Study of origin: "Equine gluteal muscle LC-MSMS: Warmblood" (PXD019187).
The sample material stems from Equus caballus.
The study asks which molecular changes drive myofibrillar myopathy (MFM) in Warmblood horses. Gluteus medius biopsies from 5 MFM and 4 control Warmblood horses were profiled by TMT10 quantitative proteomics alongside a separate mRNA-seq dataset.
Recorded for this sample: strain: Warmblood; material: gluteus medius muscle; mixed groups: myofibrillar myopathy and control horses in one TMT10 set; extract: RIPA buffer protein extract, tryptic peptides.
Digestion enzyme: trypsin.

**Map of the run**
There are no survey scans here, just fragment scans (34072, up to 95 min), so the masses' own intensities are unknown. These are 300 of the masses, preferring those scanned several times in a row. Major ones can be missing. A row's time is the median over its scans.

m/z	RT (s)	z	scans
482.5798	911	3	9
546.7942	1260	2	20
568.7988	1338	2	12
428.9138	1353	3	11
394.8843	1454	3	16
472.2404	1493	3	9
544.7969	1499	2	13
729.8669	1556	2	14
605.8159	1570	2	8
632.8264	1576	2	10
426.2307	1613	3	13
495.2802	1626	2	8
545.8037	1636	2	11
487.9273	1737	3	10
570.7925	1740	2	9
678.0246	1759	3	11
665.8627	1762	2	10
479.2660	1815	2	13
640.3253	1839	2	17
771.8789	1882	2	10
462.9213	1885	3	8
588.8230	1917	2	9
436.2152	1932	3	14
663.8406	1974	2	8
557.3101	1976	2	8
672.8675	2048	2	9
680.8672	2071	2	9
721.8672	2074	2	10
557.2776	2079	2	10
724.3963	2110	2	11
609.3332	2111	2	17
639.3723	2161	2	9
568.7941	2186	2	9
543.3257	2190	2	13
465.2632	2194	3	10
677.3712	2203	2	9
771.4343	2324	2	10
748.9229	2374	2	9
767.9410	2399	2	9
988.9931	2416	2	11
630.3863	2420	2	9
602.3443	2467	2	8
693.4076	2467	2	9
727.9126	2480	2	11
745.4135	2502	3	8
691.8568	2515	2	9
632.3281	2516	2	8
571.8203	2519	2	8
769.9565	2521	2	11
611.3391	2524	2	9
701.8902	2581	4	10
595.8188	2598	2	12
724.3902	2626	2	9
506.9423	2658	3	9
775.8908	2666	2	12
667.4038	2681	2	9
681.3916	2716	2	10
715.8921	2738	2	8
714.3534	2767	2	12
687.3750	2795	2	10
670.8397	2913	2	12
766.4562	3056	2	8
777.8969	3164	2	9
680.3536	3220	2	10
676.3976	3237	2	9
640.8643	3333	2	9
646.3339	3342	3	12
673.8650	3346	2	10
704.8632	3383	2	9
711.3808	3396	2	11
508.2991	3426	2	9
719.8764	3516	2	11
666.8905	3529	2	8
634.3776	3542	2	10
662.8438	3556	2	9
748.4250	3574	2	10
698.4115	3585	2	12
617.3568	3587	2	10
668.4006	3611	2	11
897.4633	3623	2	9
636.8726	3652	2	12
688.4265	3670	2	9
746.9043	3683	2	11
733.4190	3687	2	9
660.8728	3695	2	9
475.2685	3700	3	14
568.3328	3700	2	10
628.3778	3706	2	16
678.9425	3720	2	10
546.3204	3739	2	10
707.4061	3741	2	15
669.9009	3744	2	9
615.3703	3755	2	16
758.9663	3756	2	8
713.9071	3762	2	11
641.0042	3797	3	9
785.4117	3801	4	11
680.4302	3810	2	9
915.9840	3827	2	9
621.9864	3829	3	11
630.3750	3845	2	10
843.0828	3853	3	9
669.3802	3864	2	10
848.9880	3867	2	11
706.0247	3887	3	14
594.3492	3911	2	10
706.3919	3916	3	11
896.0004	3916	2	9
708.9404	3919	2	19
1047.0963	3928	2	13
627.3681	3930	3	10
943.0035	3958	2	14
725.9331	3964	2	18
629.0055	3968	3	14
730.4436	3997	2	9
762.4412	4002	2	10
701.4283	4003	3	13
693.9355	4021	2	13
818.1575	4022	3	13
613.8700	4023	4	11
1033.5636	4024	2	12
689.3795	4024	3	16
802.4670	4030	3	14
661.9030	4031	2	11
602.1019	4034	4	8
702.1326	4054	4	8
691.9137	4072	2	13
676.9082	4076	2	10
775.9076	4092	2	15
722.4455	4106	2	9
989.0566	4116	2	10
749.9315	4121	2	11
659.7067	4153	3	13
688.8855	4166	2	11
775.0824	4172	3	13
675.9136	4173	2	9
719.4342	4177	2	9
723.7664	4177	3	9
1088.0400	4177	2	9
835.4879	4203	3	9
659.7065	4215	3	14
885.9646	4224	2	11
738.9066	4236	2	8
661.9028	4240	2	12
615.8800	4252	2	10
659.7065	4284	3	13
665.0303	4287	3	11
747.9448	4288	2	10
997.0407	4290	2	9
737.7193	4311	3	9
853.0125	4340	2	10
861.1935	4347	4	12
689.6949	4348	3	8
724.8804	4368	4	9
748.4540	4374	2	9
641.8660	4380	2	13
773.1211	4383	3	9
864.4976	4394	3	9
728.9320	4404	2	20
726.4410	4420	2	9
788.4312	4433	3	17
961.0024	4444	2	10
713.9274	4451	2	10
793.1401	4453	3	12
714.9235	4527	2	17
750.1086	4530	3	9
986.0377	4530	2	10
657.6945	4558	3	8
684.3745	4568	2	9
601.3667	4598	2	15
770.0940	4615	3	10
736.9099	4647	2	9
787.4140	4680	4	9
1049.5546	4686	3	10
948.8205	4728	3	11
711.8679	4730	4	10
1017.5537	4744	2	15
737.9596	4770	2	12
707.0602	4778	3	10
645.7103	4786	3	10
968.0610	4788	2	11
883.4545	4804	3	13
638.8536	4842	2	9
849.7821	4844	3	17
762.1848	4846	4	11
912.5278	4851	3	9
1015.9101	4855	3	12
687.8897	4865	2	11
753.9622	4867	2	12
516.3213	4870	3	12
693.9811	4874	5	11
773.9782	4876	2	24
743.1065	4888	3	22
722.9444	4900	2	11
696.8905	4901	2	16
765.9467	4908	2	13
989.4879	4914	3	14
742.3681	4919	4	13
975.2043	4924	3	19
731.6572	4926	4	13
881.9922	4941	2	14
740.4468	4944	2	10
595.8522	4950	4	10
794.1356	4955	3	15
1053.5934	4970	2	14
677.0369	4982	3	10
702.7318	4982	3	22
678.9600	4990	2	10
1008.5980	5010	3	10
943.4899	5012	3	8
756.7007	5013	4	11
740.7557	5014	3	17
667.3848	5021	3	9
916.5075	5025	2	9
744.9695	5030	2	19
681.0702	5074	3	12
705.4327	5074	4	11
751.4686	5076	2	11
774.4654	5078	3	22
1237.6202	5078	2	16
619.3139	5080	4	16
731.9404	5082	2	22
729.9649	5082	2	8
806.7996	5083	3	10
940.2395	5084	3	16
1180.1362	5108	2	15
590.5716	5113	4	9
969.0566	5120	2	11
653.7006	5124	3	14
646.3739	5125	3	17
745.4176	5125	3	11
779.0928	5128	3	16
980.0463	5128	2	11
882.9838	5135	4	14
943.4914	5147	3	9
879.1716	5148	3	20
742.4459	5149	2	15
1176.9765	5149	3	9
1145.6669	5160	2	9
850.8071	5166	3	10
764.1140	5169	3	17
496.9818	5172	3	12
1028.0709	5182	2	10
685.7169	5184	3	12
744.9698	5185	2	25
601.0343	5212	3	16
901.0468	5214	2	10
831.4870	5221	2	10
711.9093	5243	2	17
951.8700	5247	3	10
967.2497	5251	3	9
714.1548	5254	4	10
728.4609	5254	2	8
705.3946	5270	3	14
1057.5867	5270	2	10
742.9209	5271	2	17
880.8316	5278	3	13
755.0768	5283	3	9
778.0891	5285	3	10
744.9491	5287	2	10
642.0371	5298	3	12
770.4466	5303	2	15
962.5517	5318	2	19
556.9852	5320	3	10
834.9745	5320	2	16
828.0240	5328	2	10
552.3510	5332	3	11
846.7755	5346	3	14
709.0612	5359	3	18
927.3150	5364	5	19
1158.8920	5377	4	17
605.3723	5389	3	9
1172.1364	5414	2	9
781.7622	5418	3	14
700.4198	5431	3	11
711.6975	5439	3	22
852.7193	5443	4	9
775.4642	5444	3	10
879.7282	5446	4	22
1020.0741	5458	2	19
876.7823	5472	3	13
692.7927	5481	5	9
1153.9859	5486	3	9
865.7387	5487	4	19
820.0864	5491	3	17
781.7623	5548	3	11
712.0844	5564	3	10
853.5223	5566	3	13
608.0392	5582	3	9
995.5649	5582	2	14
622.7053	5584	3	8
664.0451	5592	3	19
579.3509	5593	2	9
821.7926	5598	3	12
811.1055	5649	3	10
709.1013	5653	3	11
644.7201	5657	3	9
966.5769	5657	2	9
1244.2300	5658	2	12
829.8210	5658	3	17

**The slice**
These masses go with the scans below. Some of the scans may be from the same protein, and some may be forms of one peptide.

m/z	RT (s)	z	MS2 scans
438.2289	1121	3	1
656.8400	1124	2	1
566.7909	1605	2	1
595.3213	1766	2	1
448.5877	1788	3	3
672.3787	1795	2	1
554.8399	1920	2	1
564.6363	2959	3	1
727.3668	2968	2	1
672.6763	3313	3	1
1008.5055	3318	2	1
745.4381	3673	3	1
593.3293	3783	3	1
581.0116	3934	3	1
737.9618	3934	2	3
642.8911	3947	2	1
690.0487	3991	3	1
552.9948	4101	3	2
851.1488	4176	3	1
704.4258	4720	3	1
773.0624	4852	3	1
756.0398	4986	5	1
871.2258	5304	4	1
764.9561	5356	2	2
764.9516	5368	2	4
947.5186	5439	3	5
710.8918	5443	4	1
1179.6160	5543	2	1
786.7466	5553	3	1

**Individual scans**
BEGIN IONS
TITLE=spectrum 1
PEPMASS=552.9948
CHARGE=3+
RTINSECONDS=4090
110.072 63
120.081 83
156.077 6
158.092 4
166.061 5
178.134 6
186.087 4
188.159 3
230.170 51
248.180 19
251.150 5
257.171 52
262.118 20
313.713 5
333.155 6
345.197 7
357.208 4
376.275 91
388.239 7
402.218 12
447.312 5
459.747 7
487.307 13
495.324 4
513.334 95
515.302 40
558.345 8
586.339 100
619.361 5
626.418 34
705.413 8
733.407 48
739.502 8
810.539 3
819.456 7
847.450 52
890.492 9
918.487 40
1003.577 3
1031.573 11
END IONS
Match: [TMT6plex]-DGLAFNALIHK[TMT6plex] (99%)
Protein: Spectrin beta chain (SPTB, A0A3Q2HTV6)
Peaks accounted for: 110.072 [H immonium], 120.081 [F immonium], 158.092 [NA-CO internal], 186.087 [NA internal], 230.170 [whole tag], 251.150 [IH internal], 257.171 [y2^2], 262.118 [FN internal], 313.713 [y3^2], 333.155 [AFN internal], 345.197 [b1], 376.275 [y1], 402.218 [b2], 487.307 [a3], 495.324 [y2-H2O], 513.334 [y2], 515.302 [b3], 558.345 [a4], 586.339 [b4], 626.418 [y3], 705.413 [a5], 733.407 [b5], 739.502 [y4], 810.539 [y5], 819.456 [a6], 847.450 [b6], 890.492 [a7], 918.487 [b7], 1003.577 [a8], 1031.573 [b8]

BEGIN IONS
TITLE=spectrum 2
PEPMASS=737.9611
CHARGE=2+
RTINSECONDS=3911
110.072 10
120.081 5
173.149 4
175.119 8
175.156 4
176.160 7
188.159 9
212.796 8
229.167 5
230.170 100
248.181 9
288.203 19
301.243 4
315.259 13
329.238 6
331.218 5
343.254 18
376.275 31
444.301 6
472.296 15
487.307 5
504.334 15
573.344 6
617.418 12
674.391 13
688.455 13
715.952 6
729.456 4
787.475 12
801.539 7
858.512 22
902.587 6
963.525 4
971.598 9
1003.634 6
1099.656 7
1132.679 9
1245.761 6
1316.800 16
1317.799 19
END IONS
Match: [TMT6plex]-LETTLALQK[TMT6plex] (99%)
Protein: Spectrin beta chain (SPTB, A0A3Q2HTV6)
Peaks accounted for: 230.170 [whole tag], 315.259 [a1], 343.254 [b1], 376.275 [y1], 444.301 [a2], 472.296 [b2], 487.307 [y2-NH3], 504.334 [y2], 573.344 [b3], 617.418 [y3], 674.391 [b4], 688.455 [y4], 729.456 [p-NH3^2], 787.475 [b5], 801.539 [y5], 858.512 [b6], 902.587 [y6], 971.598 [b7], 1003.634 [y7], 1099.656 [b8], 1132.679 [y8]

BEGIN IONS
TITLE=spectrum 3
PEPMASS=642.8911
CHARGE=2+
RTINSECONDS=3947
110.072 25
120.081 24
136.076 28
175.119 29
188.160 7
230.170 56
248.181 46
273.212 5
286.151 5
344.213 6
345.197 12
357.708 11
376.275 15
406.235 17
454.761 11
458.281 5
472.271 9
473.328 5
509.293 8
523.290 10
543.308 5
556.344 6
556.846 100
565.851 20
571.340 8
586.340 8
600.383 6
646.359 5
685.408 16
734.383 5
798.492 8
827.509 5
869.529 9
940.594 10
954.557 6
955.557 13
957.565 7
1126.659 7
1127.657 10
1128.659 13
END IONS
Match: [TMT6plex]-DLAGVIAIQR (99%)
Protein: Spectrin beta chain (SPTB, A0A3Q2HTV6)
Peaks accounted for: 175.119 [y1], 230.170 [whole tag], 286.151 [y2-NH3], 345.197 [b1], 458.281 [b2], 586.340 [b4], 600.383 [y5], 685.408 [b5], 798.492 [b6], 827.509 [y8], 869.529 [b7], 940.594 [y9]

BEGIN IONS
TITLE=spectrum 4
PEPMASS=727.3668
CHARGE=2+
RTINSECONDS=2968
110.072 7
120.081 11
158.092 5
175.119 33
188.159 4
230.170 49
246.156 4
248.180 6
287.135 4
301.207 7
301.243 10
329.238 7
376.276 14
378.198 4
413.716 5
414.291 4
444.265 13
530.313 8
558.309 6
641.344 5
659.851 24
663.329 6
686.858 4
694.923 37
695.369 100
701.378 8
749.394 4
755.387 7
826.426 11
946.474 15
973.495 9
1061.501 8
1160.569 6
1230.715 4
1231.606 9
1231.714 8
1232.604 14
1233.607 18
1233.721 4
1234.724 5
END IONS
Match: [TMT6plex]-VDNM[Oxidation]NAFIER (99%)
Protein: Spectrin beta chain (SPTB, A0A3Q2HTV6)
Peaks accounted for: 120.081 [F immonium], 158.092 [y1-NH3], 175.119 [y1], 230.170 [whole tag], 287.135 [y2-NH3], 301.243 [a1], 329.238 [b1], 444.265 [b2], 530.313 [a3], 558.309 [b3], 641.344 [b4-CH4SO], 695.369 [p-CH4SO^2], 749.394 [y6], 755.387 [b5-CH4SO], 826.426 [b6-CH4SO], 946.474 [y8-CH4SO], 973.495 [b7-CH4SO], 1061.501 [y9-CH4SO]

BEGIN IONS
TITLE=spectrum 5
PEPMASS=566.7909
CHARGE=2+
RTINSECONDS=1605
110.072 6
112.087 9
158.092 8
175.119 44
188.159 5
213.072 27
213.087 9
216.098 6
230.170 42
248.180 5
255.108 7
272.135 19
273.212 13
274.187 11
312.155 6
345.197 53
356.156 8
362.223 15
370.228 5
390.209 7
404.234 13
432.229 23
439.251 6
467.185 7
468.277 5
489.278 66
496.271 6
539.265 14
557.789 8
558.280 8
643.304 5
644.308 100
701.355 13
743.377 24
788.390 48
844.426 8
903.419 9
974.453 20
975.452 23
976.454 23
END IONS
Match: [TMT6plex]-DSPDVTNR (99%)
Protein: Spectrin beta chain (SPTB, A0A3Q2HTV6)
Peaks accounted for: 112.087 [R-NH3 immonium], 158.092 [y1-NH3], 175.119 [y1], 213.087 [PD internal], 216.098 [TN internal], 230.170 [whole tag], 272.135 [y2-NH3], 312.155 [PDV internal], 345.197 [b1], 390.209 [y3], 404.234 [a2], 432.229 [b2], 489.278 [y4], 557.789 [p-H2O^2], 558.280 [p-NH3^2], 644.308 [b4], 701.355 [y6], 743.377 [b5], 788.390 [y7], 844.426 [b6]

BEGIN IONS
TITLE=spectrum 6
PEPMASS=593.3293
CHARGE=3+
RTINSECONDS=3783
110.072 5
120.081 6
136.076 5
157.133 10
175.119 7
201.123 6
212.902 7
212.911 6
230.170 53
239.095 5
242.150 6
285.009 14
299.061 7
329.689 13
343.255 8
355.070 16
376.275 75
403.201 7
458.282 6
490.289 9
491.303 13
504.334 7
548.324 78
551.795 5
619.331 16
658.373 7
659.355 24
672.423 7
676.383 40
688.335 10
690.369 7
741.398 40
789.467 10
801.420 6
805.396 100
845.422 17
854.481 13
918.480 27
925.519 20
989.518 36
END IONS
Match: [TMT6plex]-LM[Oxidation]EADIAIQGDK[TMT6plex] (99%)
Protein: Spectrin beta chain (SPTB, A0A3Q2HTV6)
Peaks accounted for: 230.170 [whole tag], 242.150 [IQ internal], 329.689 [y4-H2O^2], 343.255 [b1], 376.275 [y1], 490.289 [b2], 491.303 [y2], 548.324 [y3], 619.331 [b3], 658.373 [y4-H2O], 659.355 [y4-NH3], 676.383 [y4], 690.369 [b4], 741.398 [b5-CH4SO], 789.467 [y5], 805.396 [b5], 854.481 [b6-CH4SO], 918.480 [b6], 925.519 [b7-CH4SO], 989.518 [b7]

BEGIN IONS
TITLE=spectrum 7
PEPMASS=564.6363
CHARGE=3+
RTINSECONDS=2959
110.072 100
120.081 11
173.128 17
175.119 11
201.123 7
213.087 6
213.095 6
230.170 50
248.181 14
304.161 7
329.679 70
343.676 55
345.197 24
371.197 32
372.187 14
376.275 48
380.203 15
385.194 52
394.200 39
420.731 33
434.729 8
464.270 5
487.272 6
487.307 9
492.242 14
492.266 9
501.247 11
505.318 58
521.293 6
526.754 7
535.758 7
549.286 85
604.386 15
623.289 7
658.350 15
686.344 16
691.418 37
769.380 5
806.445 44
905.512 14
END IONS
Match: [TMT6plex]-DFGHTVDSVEK[TMT6plex] (99%)
Protein: Spectrin beta chain (SPTB, A0A3Q2HTV6)
Peaks accounted for: 110.072 [H immonium], 120.081 [F immonium], 173.128 [TV-CO internal], 201.123 [TV internal], 230.170 [whole tag], 343.676 [b4^2], 345.197 [b1], 376.275 [y1], 385.194 [b5-H2O^2], 394.200 [b5^2], 434.729 [b6-H2O^2], 464.270 [a2], 487.307 [y2-H2O], 492.242 [b7-H2O^2], 492.266 [b2], 501.247 [b7^2], 505.318 [y2], 521.293 [a3], 535.758 [b8-H2O^2], 549.286 [b3], 604.386 [y3], 658.350 [a4], 686.344 [b4], 691.418 [y4], 769.380 [b5-H2O], 806.445 [y5], 905.512 [y6]

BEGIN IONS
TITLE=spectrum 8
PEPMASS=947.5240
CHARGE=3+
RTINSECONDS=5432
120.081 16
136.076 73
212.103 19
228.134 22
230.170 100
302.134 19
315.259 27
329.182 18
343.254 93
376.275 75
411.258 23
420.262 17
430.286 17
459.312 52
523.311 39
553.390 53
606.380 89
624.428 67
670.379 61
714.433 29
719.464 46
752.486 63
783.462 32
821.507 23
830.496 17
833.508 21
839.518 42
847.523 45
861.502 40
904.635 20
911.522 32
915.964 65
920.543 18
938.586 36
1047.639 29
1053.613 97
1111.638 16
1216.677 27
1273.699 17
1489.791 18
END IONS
Match: [TMT6plex]-LPLAQSVDYGTNLQTVQLFM[Oxidation]K[TMT6plex] (99%)
Protein: Spectrin beta chain (SPTB, A0A3Q2HTV6)
Peaks accounted for: 120.081 [F immonium], 136.076 [Y immonium], 228.134 [NL internal], 230.170 [whole tag], 302.134 [SVD internal], 315.259 [a1], 329.182 [TNL internal], 343.254 [b1], 376.275 [y1], 459.312 [y2-CH4SO], 523.311 [y2], 553.390 [b3], 606.380 [y3-CH4SO], 624.428 [b4], 670.379 [y3], 719.464 [y4-CH4SO], 752.486 [b5], 783.462 [y4], 821.507 [b6-H2O], 839.518 [b6], 847.523 [y5-CH4SO], 911.522 [y5], 938.586 [b7], 1047.639 [y7-CH4SO], 1053.613 [b8], 1111.638 [y7], 1216.677 [b9], 1273.699 [b10]

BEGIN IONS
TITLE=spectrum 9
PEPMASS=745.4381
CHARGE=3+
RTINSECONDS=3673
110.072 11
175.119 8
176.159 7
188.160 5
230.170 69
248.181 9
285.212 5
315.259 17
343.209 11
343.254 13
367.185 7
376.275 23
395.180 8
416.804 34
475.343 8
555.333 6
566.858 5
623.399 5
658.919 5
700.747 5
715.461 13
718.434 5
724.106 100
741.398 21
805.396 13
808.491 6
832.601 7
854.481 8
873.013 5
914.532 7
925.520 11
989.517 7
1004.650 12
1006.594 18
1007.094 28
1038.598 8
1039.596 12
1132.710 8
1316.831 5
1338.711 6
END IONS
Against scan 6, this peptide measures about 456.33 Da heavier. Shared peaks include that scan's b1, b5, b7 and y1. Shifted by that mass: scan 6's y3 to 1004.650 (y5 here), y4 to 1132.710 (y6 here).
Match: [TMT6plex]-LM[Oxidation]EADIAIQGDK[TMT6plex]VK[TMT6plex] (99%)
Protein: Spectrin beta chain (SPTB, A0A3Q2HTV6)
Peaks accounted for: 230.170 [whole tag], 315.259 [a1], 343.254 [b1], 376.275 [y1], 416.804 [y3^2], 475.343 [y2], 555.333 [b3-CH4SO], 566.858 [y6^2], 623.399 [y7^2], 658.919 [y8^2], 715.461 [y9^2], 724.106 [p-CH4SO^3], 741.398 [b5-CH4SO], 805.396 [b5], 808.491 [y11^2], 832.601 [y3], 854.481 [b6-CH4SO], 873.013 [y12^2], 925.520 [b7-CH4SO], 989.517 [b7], 1004.650 [y5], 1038.598 [b8-CH4SO], 1132.710 [y6], 1316.831 [y8], 1338.711 [b11-CH4SO]

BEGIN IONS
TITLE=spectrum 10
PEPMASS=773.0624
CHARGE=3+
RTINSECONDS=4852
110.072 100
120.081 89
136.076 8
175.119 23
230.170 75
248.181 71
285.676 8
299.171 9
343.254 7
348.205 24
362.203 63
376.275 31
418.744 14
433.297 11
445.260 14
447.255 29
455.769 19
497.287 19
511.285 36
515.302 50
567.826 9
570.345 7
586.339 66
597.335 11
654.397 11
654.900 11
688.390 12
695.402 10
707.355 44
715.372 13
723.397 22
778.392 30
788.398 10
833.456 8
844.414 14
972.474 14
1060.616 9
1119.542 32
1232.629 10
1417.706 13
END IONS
Match: [TMT6plex]-GLDAHLGQIFQEAEGM[Oxidation]VTR (90%)
Protein: Spectrin beta chain (SPTB, A0A3Q2HTV6)
Peaks accounted for: 110.072 [H immonium], 120.081 [F immonium], 175.119 [y1], 230.170 [whole tag], 299.171 [LGQ internal], 362.203 [b5^2], 418.744 [b6^2], 447.255 [b7^2], 497.287 [b3-H2O], 511.285 [b8^2], 515.302 [b3], 567.826 [b9^2], 586.339 [b4], 695.402 [a5], 715.372 [y7-CH4SO], 723.397 [b5], 844.414 [y8-CH4SO], 972.474 [y9-CH4SO], 1119.542 [y10-CH4SO], 1232.629 [y11-CH4SO], 1417.706 [y13-CH4SO]

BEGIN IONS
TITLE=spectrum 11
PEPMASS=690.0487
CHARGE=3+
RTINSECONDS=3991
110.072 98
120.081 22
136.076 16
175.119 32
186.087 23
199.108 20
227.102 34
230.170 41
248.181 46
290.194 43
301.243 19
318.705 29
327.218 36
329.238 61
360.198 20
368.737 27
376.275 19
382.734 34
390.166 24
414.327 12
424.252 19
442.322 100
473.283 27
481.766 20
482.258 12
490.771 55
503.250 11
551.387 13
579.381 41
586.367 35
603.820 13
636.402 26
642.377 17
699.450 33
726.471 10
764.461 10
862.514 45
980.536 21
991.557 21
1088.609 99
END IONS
Match: [TMT6plex]-VIHGQTDPEYLLLGQR (99%)
Protein: Spectrin beta chain (SPTB, A0A3Q2HTV6)
Peaks accounted for: 110.072 [H immonium], 136.076 [Y immonium], 175.119 [y1], 186.087 [GQ internal], 199.108 [PE-CO internal], 227.102 [PE internal], 230.170 [whole tag], 290.194 [b3^2], 301.243 [a1], 318.705 [b4^2], 329.238 [b1], 360.198 [y3], 382.734 [b5^2], 390.166 [PEY internal], 414.327 [a2], 424.252 [b6-H2O^2], 442.322 [b2], 473.283 [y4], 481.766 [b7-H2O^2], 482.258 [b7-NH3^2], 490.771 [b7^2], 503.250 [PEYL internal], 551.387 [a3], 579.381 [b3], 586.367 [y5], 603.820 [b9^2], 636.402 [b4], 699.450 [y6], 764.461 [b5], 862.514 [y7], 980.536 [b7], 991.557 [y8], 1088.609 [y9]

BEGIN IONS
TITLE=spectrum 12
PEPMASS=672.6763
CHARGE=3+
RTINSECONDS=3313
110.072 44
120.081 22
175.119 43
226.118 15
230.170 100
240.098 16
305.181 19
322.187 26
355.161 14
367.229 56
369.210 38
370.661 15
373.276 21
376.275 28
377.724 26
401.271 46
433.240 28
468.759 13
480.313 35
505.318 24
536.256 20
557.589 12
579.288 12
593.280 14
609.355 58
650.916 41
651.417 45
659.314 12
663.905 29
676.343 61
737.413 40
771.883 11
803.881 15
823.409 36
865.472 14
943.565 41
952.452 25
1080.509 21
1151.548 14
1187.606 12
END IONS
Match: [TMT6plex]-HLEQQAQEFPQEFR (99%)
Protein: Spectrin beta chain (SPTB, A0A3Q2HTV6)
Peaks accounted for: 110.072 [H immonium], 120.081 [F immonium], 175.119 [y1], 226.118 [y3^2], 230.170 [whole tag], 305.181 [b3^2], 322.187 [y2], 355.161 [PQE internal], 367.229 [b1], 369.210 [b4^2], 433.240 [b5^2], 468.759 [b6^2], 480.313 [b2], 579.288 [y4], 609.355 [b3], 659.314 [y5-NH3], 676.343 [y5], 737.413 [b4], 823.409 [y6], 865.472 [b5], 952.452 [y7], 1080.509 [y8], 1151.548 [y9]

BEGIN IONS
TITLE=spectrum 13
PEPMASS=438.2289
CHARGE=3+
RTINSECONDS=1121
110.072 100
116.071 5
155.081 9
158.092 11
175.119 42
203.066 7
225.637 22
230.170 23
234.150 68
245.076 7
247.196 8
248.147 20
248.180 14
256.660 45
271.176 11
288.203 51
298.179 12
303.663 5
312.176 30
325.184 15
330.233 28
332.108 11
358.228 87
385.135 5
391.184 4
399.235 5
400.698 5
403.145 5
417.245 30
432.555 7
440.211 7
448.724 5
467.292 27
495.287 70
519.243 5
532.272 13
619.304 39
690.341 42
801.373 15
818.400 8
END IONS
Match: [TMT6plex]-QHQASDEIR (99%)
Protein: Spectrin beta chain (SPTB, A0A3Q2HTV6)
Peaks accounted for: 110.072 [H immonium], 158.092 [y1-NH3], 175.119 [y1], 203.066 [SD internal], 230.170 [whole tag], 245.076 [DE internal], 248.147 [b2^2], 271.176 [y2-NH3], 288.203 [y2], 303.663 [b3-NH3^2], 312.176 [b3^2], 330.233 [a1], 332.108 [SDE internal], 358.228 [b1], 399.235 [y3-H2O], 400.698 [y7-H2O^2], 403.145 [ASDE internal], 417.245 [y3], 432.555 [p-NH3^3], 440.211 [b6-NH3^2], 448.724 [b6^2], 467.292 [a2], 495.287 [b2], 532.272 [y4], 619.304 [y5], 690.341 [y6], 801.373 [y7-NH3], 818.400 [y7]

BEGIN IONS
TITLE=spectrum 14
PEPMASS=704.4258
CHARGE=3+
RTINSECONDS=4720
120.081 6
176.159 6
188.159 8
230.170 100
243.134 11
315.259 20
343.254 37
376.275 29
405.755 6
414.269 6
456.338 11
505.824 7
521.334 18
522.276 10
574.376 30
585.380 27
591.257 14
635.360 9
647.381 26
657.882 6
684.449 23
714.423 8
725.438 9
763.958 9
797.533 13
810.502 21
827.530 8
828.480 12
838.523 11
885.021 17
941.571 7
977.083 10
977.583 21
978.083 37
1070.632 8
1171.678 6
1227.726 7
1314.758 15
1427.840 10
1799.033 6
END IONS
Match: [TMT6plex]-LLEVLSGETLPRPTK[TMT6plex] (99%)
Protein: Spectrin beta chain (SPTB, A0A3Q2HTV6)
Peaks accounted for: 230.170 [whole tag], 243.134 [LE internal], 315.259 [a1], 343.254 [b1], 376.275 [y1], 405.755 [y5-NH3^2], 414.269 [y5^2], 456.338 [b2], 521.334 [y7^2], 574.376 [y3], 585.380 [b3], 657.882 [y10^2], 684.449 [b4], 714.423 [y11^2], 763.958 [y12^2], 797.533 [b5], 810.502 [y5-NH3], 827.530 [y5], 828.480 [y13^2], 885.021 [y14^2], 1070.632 [b8], 1171.678 [b9], 1227.726 [y9], 1314.758 [y10], 1427.840 [y11]

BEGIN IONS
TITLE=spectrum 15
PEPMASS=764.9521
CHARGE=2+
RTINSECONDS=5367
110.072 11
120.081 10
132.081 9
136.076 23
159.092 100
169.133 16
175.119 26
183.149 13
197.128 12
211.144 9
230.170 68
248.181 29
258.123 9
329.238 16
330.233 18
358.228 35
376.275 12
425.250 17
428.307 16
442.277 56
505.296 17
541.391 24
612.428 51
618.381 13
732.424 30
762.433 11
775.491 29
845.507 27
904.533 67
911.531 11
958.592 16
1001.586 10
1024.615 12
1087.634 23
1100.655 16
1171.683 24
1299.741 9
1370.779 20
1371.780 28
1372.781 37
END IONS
Match: [TMT6plex]-QFLNLLEPLGR (99%)
Protein: Spectrin beta chain (SPTB, A0A3Q2HTV6)
Peaks accounted for: 120.081 [F immonium], 175.119 [y1], 230.170 [whole tag], 330.233 [a1], 358.228 [b1], 425.250 [y4-NH3], 442.277 [y4], 505.296 [b2], 618.381 [b3], 732.424 [b4], 845.507 [b5], 911.531 [y8], 958.592 [b6], 1024.615 [y9], 1087.634 [b7], 1171.683 [y10]

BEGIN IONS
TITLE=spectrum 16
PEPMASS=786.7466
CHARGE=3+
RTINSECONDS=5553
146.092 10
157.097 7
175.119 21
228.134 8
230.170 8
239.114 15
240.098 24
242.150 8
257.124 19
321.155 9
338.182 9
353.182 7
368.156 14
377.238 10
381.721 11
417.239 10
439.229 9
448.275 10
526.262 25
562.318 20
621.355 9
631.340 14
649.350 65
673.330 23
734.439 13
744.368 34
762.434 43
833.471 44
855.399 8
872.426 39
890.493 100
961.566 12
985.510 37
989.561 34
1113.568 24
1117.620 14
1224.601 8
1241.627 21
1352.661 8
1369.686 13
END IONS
Match: [TMT6plex]-FANSLAGVQQQLQAFSTYR (99%)
Protein: Spectrin beta chain (SPTB, A0A3Q2HTV6)
Peaks accounted for: 157.097 [GV internal], 175.119 [y1], 228.134 [VQ internal], 230.170 [whole tag], 242.150 [QL internal], 257.124 [QQ internal], 321.155 [y2-NH3], 338.182 [y2], 377.238 [b1], 439.229 [y3], 448.275 [b2], 526.262 [y4], 562.318 [b3], 621.355 [a4], 631.340 [b4-H2O], 649.350 [b4], 673.330 [y5], 734.439 [a5], 744.368 [y6], 762.434 [b5], 833.471 [b6], 855.399 [y7-NH3], 872.426 [y7], 890.493 [b7], 961.566 [a8], 985.510 [y8], 989.561 [b8], 1113.568 [y9], 1117.620 [b9], 1224.601 [y10-NH3], 1241.627 [y10], 1352.661 [y11-NH3], 1369.686 [y11]

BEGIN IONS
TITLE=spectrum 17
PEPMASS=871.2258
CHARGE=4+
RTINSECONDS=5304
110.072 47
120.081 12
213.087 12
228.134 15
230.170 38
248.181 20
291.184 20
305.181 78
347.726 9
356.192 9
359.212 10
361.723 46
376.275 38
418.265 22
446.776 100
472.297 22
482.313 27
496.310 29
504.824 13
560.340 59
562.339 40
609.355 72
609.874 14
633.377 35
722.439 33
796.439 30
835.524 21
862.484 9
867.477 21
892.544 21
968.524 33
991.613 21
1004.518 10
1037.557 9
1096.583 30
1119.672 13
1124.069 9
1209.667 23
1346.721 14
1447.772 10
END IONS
Match: [TMT6plex]-ELHLLGVQVQQFQDVATHLQTAYAGEK[TMT6plex] (99%)
Protein: Spectrin beta chain (SPTB, A0A3Q2HTV6)
Peaks accounted for: 110.072 [H immonium], 120.081 [F immonium], 228.134 [VQ internal], 230.170 [whole tag], 305.181 [b3^2], 356.192 [QVQ internal], 359.212 [b1], 361.723 [b4^2], 376.275 [y1], 418.265 [b5^2], 446.776 [b6^2], 472.297 [b2], 496.310 [b7^2], 560.340 [b8^2], 562.339 [y3], 609.355 [b3], 609.874 [b9^2], 633.377 [y4], 722.439 [b4], 796.439 [y5], 835.524 [b5], 867.477 [y6], 892.544 [b6], 968.524 [y7], 991.613 [b7], 1004.518 [y16^2], 1096.583 [y8], 1119.672 [b8], 1124.069 [y18-NH3^2], 1209.667 [y9], 1346.721 [y10], 1447.772 [y11]

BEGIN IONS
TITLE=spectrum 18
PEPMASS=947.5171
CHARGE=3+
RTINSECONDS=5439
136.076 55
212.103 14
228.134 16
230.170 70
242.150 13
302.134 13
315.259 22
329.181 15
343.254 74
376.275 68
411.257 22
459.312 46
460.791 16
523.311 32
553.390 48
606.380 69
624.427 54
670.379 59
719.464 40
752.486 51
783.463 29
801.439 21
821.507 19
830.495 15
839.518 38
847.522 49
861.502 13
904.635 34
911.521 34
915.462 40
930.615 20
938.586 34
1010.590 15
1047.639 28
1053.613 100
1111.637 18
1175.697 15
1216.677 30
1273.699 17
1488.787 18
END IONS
The same precursor as scan 8 and at about the same time. Shared peaks include scan 8's b9, b10, y1, y2, y3, y4, y5 and y7.
Match: [TMT6plex]-LPLAQSVDYGTNLQTVQLFM[Oxidation]K[TMT6plex] (99%)
Protein: Spectrin beta chain (SPTB, A0A3Q2HTV6)
Peaks accounted for: 136.076 [Y immonium], 228.134 [NL internal], 230.170 [whole tag], 242.150 [LQ internal], 302.134 [SVD internal], 315.259 [a1], 329.181 [TNL internal], 343.254 [b1], 376.275 [y1], 459.312 [y2-CH4SO], 523.311 [y2], 553.390 [b3], 606.380 [y3-CH4SO], 624.427 [b4], 670.379 [y3], 719.464 [y4-CH4SO], 752.486 [b5], 783.463 [y4], 821.507 [b6-H2O], 839.518 [b6], 847.522 [y5-CH4SO], 911.521 [y5], 938.586 [b7], 1010.590 [y6], 1047.639 [y7-CH4SO], 1053.613 [b8], 1111.637 [y7], 1175.697 [y8-CH4SO], 1216.677 [b9], 1273.699 [b10], 1488.787 [b12]

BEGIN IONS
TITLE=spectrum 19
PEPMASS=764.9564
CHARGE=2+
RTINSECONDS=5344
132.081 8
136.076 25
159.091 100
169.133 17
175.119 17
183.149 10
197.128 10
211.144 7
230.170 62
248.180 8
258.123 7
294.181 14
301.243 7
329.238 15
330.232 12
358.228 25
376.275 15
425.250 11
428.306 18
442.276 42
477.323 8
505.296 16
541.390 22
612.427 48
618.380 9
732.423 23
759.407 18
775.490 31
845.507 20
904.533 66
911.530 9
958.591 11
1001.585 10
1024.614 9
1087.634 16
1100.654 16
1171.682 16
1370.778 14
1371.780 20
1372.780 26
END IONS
The same precursor as scan 15 and at about the same time. The peaks in common include scan 15's b5, b6, b7, y1, y4, y8, y9 and y10.
Match: [TMT6plex]-QFLNLLEPLGR (99%)
Protein: Spectrin beta chain (SPTB, A0A3Q2HTV6)
Peaks accounted for: 175.119 [y1], 230.170 [whole tag], 330.232 [a1], 358.228 [b1], 425.250 [y4-NH3], 442.276 [y4], 505.296 [b2], 618.380 [b3], 732.423 [b4], 845.507 [b5], 911.530 [y8], 958.591 [b6], 1024.614 [y9], 1087.634 [b7], 1171.682 [y10]

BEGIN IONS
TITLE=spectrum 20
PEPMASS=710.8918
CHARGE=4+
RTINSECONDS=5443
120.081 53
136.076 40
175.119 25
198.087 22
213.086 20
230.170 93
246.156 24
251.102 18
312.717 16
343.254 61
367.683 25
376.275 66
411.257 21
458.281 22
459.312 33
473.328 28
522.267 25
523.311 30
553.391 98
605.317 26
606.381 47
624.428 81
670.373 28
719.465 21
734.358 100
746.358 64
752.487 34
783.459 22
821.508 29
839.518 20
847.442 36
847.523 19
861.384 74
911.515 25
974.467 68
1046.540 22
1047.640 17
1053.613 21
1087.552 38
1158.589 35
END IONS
Same neutral mass as scan 18, at another charge and at about the same time. Recurring here: scan 18's b5, b6, b8, y1, y2, y3, y4 and y5.
Match: [TMT6plex]-LPLAQSVDYGTNLQTVQLFM[Oxidation]K[TMT6plex] (99%)
Protein: Spectrin beta chain (SPTB, A0A3Q2HTV6)
Peaks accounted for: 120.081 [F immonium], 136.076 [Y immonium], 230.170 [whole tag], 343.254 [b1], 376.275 [y1], 459.312 [y2-CH4SO], 523.311 [y2], 553.391 [b3], 606.381 [y3-CH4SO], 624.428 [b4], 670.373 [y3], 719.465 [y4-CH4SO], 752.487 [b5], 783.459 [y4], 821.508 [b6-H2O], 839.518 [b6], 847.523 [y5-CH4SO], 911.515 [y5], 1047.640 [y7-CH4SO], 1053.613 [b8]
Likely co-fragmented peptide: [TMT6plex]-DLM[Oxidation]ELQALIDSHFEAR (3+, m/z 711.69): 175.119 [y1], 246.156 [y2], 458.281 [b2], 522.267 [y4], 605.317 [b3], 734.358 [b4], 746.358 [y6], 847.442 [b5], 861.384 [y7], 974.467 [y8], 1046.540 [b7], 1087.552 [y9], 1158.589 [y10]

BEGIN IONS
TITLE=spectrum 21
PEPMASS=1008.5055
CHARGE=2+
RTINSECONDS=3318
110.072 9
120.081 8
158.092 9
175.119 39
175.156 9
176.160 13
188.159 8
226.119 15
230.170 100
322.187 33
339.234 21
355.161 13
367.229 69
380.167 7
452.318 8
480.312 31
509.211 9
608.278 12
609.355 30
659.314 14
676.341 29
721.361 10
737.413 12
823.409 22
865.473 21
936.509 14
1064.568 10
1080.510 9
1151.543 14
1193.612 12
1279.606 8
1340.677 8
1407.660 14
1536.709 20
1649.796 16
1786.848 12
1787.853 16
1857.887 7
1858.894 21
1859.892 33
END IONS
The same neutral mass as scan 12, in a different charge state and at about the same time. Recurring here: that scan's b4, b5, y1, y2, y5, y6, y8 and y9.
Match: [TMT6plex]-HLEQQAQEFPQEFR (99%)
Protein: Spectrin beta chain (SPTB, A0A3Q2HTV6)
Peaks accounted for: 110.072 [H immonium], 120.081 [F immonium], 158.092 [y1-NH3], 175.119 [y1], 226.119 [PQ internal], 230.170 [whole tag], 322.187 [y2], 339.234 [a1], 355.161 [PQE internal], 367.229 [b1], 452.318 [a2], 480.312 [b2], 609.355 [b3], 659.314 [y5-NH3], 676.341 [y5], 737.413 [b4], 823.409 [y6], 865.473 [b5], 936.509 [b6], 1064.568 [b7], 1080.510 [y8], 1151.543 [y9], 1193.612 [b8], 1279.606 [y10], 1340.677 [b9], 1407.660 [y11], 1536.709 [y12], 1649.796 [y13]

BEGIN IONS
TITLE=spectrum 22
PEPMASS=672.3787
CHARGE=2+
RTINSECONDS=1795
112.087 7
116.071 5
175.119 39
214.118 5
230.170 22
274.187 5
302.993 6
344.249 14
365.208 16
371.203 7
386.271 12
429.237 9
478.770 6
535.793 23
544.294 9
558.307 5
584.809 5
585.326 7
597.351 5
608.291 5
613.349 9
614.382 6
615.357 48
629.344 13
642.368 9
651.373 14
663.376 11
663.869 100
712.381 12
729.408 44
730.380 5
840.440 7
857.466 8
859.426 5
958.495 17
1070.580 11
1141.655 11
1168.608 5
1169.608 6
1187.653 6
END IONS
Match: [TMT6plex]-RVEDQVNVR (99%)
Protein: Spectrin beta chain (SPTB, A0A3Q2HTV6)
Peaks accounted for: 112.087 [R-NH3 immonium], 175.119 [y1], 214.118 [VN internal], 230.170 [whole tag], 274.187 [y2], 365.208 [b4^2], 371.203 [y3-NH3], 386.271 [b1], 429.237 [b5^2], 478.770 [b6^2], 535.793 [b7^2], 585.326 [b8^2], 597.351 [b3-NH3], 614.382 [b3], 615.357 [y5], 663.376 [p-H2O^2], 663.869 [p-NH3^2], 712.381 [b4-NH3], 729.408 [b4], 730.380 [y6], 840.440 [b5-NH3], 857.466 [b5], 859.426 [y7], 958.495 [y8], 1070.580 [b7]

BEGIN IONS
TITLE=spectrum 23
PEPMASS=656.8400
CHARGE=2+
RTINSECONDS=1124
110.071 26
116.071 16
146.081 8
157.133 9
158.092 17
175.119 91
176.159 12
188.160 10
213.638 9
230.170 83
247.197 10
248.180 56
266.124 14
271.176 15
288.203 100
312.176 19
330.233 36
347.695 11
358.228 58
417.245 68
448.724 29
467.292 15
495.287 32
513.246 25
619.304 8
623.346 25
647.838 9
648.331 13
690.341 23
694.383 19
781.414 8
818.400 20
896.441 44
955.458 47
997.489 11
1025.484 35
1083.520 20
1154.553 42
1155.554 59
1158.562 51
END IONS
The same neutral mass as scan 13, at another charge and at about the same time. Shared peaks include scan 13's b2, b6^2, y1, y2, y3, y5, y6 and y7.
Match: [TMT6plex]-QHQASDEIR (99%)
Protein: Spectrin beta chain (SPTB, A0A3Q2HTV6)
Peaks accounted for: 110.071 [H immonium], 158.092 [y1-NH3], 175.119 [y1], 230.170 [whole tag], 266.124 [HQ internal], 271.176 [y2-NH3], 288.203 [y2], 330.233 [a1], 347.695 [b4^2], 358.228 [b1], 417.245 [y3], 448.724 [b6^2], 467.292 [a2], 495.287 [b2], 513.246 [b7^2], 619.304 [y5], 623.346 [b3], 647.838 [p-H2O^2], 648.331 [p-NH3^2], 690.341 [y6], 694.383 [b4], 781.414 [b5], 818.400 [y7], 896.441 [b6], 955.458 [y8], 997.489 [a7], 1025.484 [b7]

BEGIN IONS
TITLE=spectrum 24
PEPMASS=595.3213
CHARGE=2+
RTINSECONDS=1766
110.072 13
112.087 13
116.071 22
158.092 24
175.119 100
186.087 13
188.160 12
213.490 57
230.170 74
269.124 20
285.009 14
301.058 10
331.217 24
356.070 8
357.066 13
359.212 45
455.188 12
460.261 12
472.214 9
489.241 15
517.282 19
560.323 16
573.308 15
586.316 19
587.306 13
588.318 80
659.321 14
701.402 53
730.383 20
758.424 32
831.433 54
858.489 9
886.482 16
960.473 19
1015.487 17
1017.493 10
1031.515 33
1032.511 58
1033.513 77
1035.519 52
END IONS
Match: [TMT6plex]-ETGAIGQER (99%)
Protein: Spectrin beta chain (SPTB, A0A3Q2HTV6)
Peaks accounted for: 112.087 [R-NH3 immonium], 158.092 [y1-NH3], 175.119 [y1], 186.087 [GQ internal], 230.170 [whole tag], 331.217 [a1], 359.212 [b1], 460.261 [b2], 472.214 [y4-NH3], 489.241 [y4], 517.282 [b3], 560.323 [a4], 586.316 [p-H2O^2], 588.318 [b4], 701.402 [b5], 730.383 [y7], 758.424 [b6], 831.433 [y8], 858.489 [a7], 886.482 [b7]

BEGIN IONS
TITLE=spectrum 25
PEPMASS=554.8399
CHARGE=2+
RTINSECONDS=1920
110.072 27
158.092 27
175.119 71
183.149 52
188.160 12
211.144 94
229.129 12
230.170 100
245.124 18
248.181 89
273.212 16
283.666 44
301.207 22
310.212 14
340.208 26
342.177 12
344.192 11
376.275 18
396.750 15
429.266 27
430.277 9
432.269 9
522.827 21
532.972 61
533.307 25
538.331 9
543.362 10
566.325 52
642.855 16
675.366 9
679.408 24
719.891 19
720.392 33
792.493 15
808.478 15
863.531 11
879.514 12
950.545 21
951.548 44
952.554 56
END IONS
Match: [TMT6plex]-AQHLLAAR (99%)
Protein: Spectrin beta chain (SPTB, A0A3Q2HTV6)
Peaks accounted for: 110.072 [H immonium], 158.092 [y1-NH3], 175.119 [y1], 229.129 [y2-NH3], 230.170 [whole tag], 273.212 [a1], 301.207 [b1], 340.208 [b4^2], 396.750 [b5^2], 429.266 [b2], 430.277 [y4], 432.269 [b6^2], 538.331 [a3], 543.362 [y5], 566.325 [b3], 679.408 [b4], 792.493 [b5], 808.478 [y7], 863.531 [b6]

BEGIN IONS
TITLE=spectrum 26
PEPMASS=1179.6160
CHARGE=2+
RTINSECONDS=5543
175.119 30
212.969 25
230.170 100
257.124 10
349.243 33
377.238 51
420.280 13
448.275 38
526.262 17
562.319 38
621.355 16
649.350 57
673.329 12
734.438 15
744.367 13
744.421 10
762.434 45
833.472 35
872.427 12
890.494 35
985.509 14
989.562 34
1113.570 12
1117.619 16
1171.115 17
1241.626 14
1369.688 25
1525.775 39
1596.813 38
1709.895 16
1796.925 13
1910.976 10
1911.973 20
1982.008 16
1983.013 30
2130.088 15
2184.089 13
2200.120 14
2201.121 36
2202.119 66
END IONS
Same neutral mass as scan 16, in a different charge state and at about the same time. Recurring here: scan 16's y4, y5, y6, y7, y8, y9, y10 and y11.
Match: [TMT6plex]-FANSLAGVQQQLQAFSTYR (99%)
Protein: Spectrin beta chain (SPTB, A0A3Q2HTV6)
Peaks accounted for: 175.119 [y1], 230.170 [whole tag], 257.124 [QQ internal], 349.243 [a1], 377.238 [b1], 420.280 [a2], 448.275 [b2], 526.262 [y4], 562.319 [b3], 621.355 [a4], 649.350 [b4], 673.329 [y5], 734.438 [a5], 744.367 [y6], 744.421 [b5-H2O], 762.434 [b5], 833.472 [b6], 872.427 [y7], 890.494 [b7], 985.509 [y8], 989.562 [b8], 1113.570 [y9], 1117.619 [b9], 1171.115 [p-NH3^2], 1241.626 [y10], 1369.688 [y11], 1525.775 [y13], 1596.813 [y14], 1709.895 [y15], 1796.925 [y16], 1910.976 [y17], 1911.973 [y17 13C], 1982.008 [y18], 1983.013 [y18 13C]

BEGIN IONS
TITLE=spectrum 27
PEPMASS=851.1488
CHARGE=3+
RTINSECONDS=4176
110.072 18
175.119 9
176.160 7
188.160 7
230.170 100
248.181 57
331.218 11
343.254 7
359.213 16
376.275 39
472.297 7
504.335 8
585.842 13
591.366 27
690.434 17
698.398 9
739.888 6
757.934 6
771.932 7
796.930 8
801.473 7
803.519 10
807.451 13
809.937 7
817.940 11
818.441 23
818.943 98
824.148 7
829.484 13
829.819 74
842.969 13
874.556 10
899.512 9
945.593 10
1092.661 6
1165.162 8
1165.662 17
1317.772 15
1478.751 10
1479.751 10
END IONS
Match: [TMT6plex]-ELM[Oxidation]EEK[TMT6plex]PQFAALVSQK[TMT6plex] (99%)
Protein: Spectrin beta chain (SPTB, A0A3Q2HTV6)
Peaks accounted for: 230.170 [whole tag], 331.218 [a1], 359.213 [b1], 376.275 [y1], 472.297 [b2], 504.335 [y2], 591.366 [y3], 690.434 [y4], 803.519 [y5], 829.819 [p-CH4SO^3], 874.556 [y6], 945.593 [y7], 1092.661 [y8], 1317.772 [y10]

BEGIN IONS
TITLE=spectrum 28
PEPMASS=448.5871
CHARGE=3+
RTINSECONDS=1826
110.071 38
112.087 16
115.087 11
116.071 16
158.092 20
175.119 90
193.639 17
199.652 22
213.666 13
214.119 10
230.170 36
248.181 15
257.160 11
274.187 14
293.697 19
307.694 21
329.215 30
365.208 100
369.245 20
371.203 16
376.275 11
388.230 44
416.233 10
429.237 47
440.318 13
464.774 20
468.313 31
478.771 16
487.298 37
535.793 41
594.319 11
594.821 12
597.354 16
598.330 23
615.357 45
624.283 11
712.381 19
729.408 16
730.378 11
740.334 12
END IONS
The same neutral mass as scan 22, at another charge. The peaks in common include that scan's b4^2, b5^2, b6^2, b7^2, y1, y2, y5 and y6.
Match: [TMT6plex]-RVEDQVNVR (99%)
Protein: Spectrin beta chain (SPTB, A0A3Q2HTV6)
Peaks accounted for: 112.087 [R-NH3 immonium], 158.092 [y1-NH3], 175.119 [y1], 193.639 [b1^2], 214.119 [VN internal], 230.170 [whole tag], 257.160 [y2-NH3], 274.187 [y2], 307.694 [b3^2], 365.208 [b4^2], 371.203 [y3-NH3], 388.230 [y3], 429.237 [b5^2], 468.313 [b2-NH3], 478.771 [b6^2], 487.298 [y4], 535.793 [b7^2], 597.354 [b3-NH3], 598.330 [y5-NH3], 615.357 [y5], 712.381 [b4-NH3], 729.408 [b4], 730.378 [y6]

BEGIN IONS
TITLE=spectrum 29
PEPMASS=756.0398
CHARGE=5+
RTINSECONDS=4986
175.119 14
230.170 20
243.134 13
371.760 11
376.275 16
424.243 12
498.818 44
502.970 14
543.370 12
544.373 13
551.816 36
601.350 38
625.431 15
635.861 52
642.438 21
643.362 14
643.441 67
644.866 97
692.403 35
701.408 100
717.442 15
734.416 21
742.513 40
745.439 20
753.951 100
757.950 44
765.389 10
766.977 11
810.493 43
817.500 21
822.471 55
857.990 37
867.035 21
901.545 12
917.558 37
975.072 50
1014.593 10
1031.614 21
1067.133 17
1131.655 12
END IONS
Match: [TMT6plex]-K[TMT6plex]EGNASGVSLLEALDTILPPTRPTDK[TMT6plex]PLR (99%)
Protein: Elongation factor 1-alpha (EEF1A2, F6Q4R1)
Peaks accounted for: 175.119 [y1], 230.170 [whole tag], 243.134 [LE internal], 371.760 [y4^2], 502.970 [y11^3], 551.816 [b7^2], 601.350 [b8^2], 635.861 [b9-H2O^2], 644.866 [b9^2], 692.403 [b10-H2O^2], 701.408 [b10^2], 742.513 [y4], 745.439 [y11-NH3^2], 753.951 [y11^2], 757.950 [b11^2], 810.493 [y12^2], 822.471 [b12^2], 857.990 [b13^2], 867.035 [y13^2], 917.558 [y14^2], 975.072 [y15^2], 1031.614 [y16^2], 1067.133 [y17^2], 1131.655 [y18^2]

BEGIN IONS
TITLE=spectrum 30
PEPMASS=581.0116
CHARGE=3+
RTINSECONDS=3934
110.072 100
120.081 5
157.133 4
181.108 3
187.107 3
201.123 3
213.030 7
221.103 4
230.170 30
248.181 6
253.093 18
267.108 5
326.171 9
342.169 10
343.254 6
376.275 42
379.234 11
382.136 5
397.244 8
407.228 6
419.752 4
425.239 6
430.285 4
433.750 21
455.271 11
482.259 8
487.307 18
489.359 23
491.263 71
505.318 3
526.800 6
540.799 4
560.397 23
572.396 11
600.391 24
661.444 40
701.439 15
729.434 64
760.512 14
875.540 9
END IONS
Match: [TMT6plex]-LSGLEHDVTAIK[TMT6plex] (99%)
Protein: Spectrin beta chain (SPTB, A0A3Q2HTV6)
Peaks accounted for: 110.072 [H immonium], 201.123 [VT internal], 230.170 [whole tag], 253.093 [HD internal], 267.108 [EH internal], 343.254 [b1], 376.275 [y1], 382.136 [EHD internal], 430.285 [b2], 433.750 [b6^2], 482.259 [b7-H2O^2], 487.307 [b3], 489.359 [y2], 491.263 [b7^2], 540.799 [b8^2], 560.397 [y3], 572.396 [a4], 600.391 [b4], 661.444 [y4], 701.439 [a5], 729.434 [b5], 760.512 [y5], 875.540 [y6]

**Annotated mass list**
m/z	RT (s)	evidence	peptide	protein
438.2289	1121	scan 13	[TMT6plex]-QHQASDEIR	SPTB
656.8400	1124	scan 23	[TMT6plex]-QHQASDEIR	SPTB
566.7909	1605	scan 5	[TMT6plex]-DSPDVTNR	SPTB
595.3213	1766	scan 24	[TMT6plex]-ETGAIGQER	SPTB
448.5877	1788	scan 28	[TMT6plex]-RVEDQVNVR	SPTB
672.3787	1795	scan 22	[TMT6plex]-RVEDQVNVR	SPTB
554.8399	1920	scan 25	[TMT6plex]-AQHLLAAR	SPTB
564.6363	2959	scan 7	[TMT6plex]-DFGHTVDSVEK[TMT6plex]	SPTB
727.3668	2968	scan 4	[TMT6plex]-VDNM[Oxidation]NAFIER	SPTB
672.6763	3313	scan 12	[TMT6plex]-HLEQQAQEFPQEFR	SPTB
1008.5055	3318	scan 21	[TMT6plex]-HLEQQAQEFPQEFR	SPTB
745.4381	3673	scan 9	[TMT6plex]-LM[Oxidation]EADIAIQGDK[TMT6plex]VK[TMT6plex]	SPTB
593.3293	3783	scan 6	[TMT6plex]-LM[Oxidation]EADIAIQGDK[TMT6plex]	SPTB
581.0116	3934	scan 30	[TMT6plex]-LSGLEHDVTAIK[TMT6plex]	SPTB
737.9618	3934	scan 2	[TMT6plex]-LETTLALQK[TMT6plex]	SPTB
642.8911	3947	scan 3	[TMT6plex]-DLAGVIAIQR	SPTB
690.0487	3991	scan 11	[TMT6plex]-VIHGQTDPEYLLLGQR	SPTB
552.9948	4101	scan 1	[TMT6plex]-DGLAFNALIHK[TMT6plex]	SPTB
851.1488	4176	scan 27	[TMT6plex]-ELM[Oxidation]EEK[TMT6plex]PQFAALVSQK[TMT6plex]	SPTB
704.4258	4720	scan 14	[TMT6plex]-LLEVLSGETLPRPTK[TMT6plex]	SPTB
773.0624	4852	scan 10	[TMT6plex]-GLDAHLGQIFQEAEGM[Oxidation]VTR	SPTB
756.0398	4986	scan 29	[TMT6plex]-K[TMT6plex]EGNASGVSLLEALDTILPPTRPTDK[TMT6plex]PLR	EEF1A2
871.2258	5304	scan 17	[TMT6plex]-ELHLLGVQVQQFQDVATHLQTAYAGEK[TMT6plex]	SPTB
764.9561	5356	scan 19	[TMT6plex]-QFLNLLEPLGR	SPTB
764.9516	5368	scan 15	[TMT6plex]-QFLNLLEPLGR	SPTB
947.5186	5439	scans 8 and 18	[TMT6plex]-LPLAQSVDYGTNLQTVQLFM[Oxidation]K[TMT6plex]	SPTB
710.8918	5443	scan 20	[TMT6plex]-LPLAQSVDYGTNLQTVQLFM[Oxidation]K[TMT6plex]	SPTB
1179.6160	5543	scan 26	[TMT6plex]-FANSLAGVQQQLQAFSTYR	SPTB
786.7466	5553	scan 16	[TMT6plex]-FANSLAGVQQQLQAFSTYR	SPTB

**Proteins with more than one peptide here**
- Scans 1, 2, 3, 4, 5, 6, 7, 8, 9, 10, 11, 12, 13, 14, 15, 16, 17, 18, 19, 20, 21, 22, 23, 24, 25, 26, 27, 28 and 30: 22 peptides of Spectrin beta chain (SPTB, A0A3Q2HTV6). These scans cover residues 91-105, 204-214, 330-348, 524-532, 572-585, 688-706, 801-822, 986-995, 997-1008, 1127-1142, 1338-1353, 1372-1379, 1423-1431, 1459-1469, 1498-1518, 1738-1756, 1844-1870, 1973-1981 and 2036-2046 of its 2342 residues.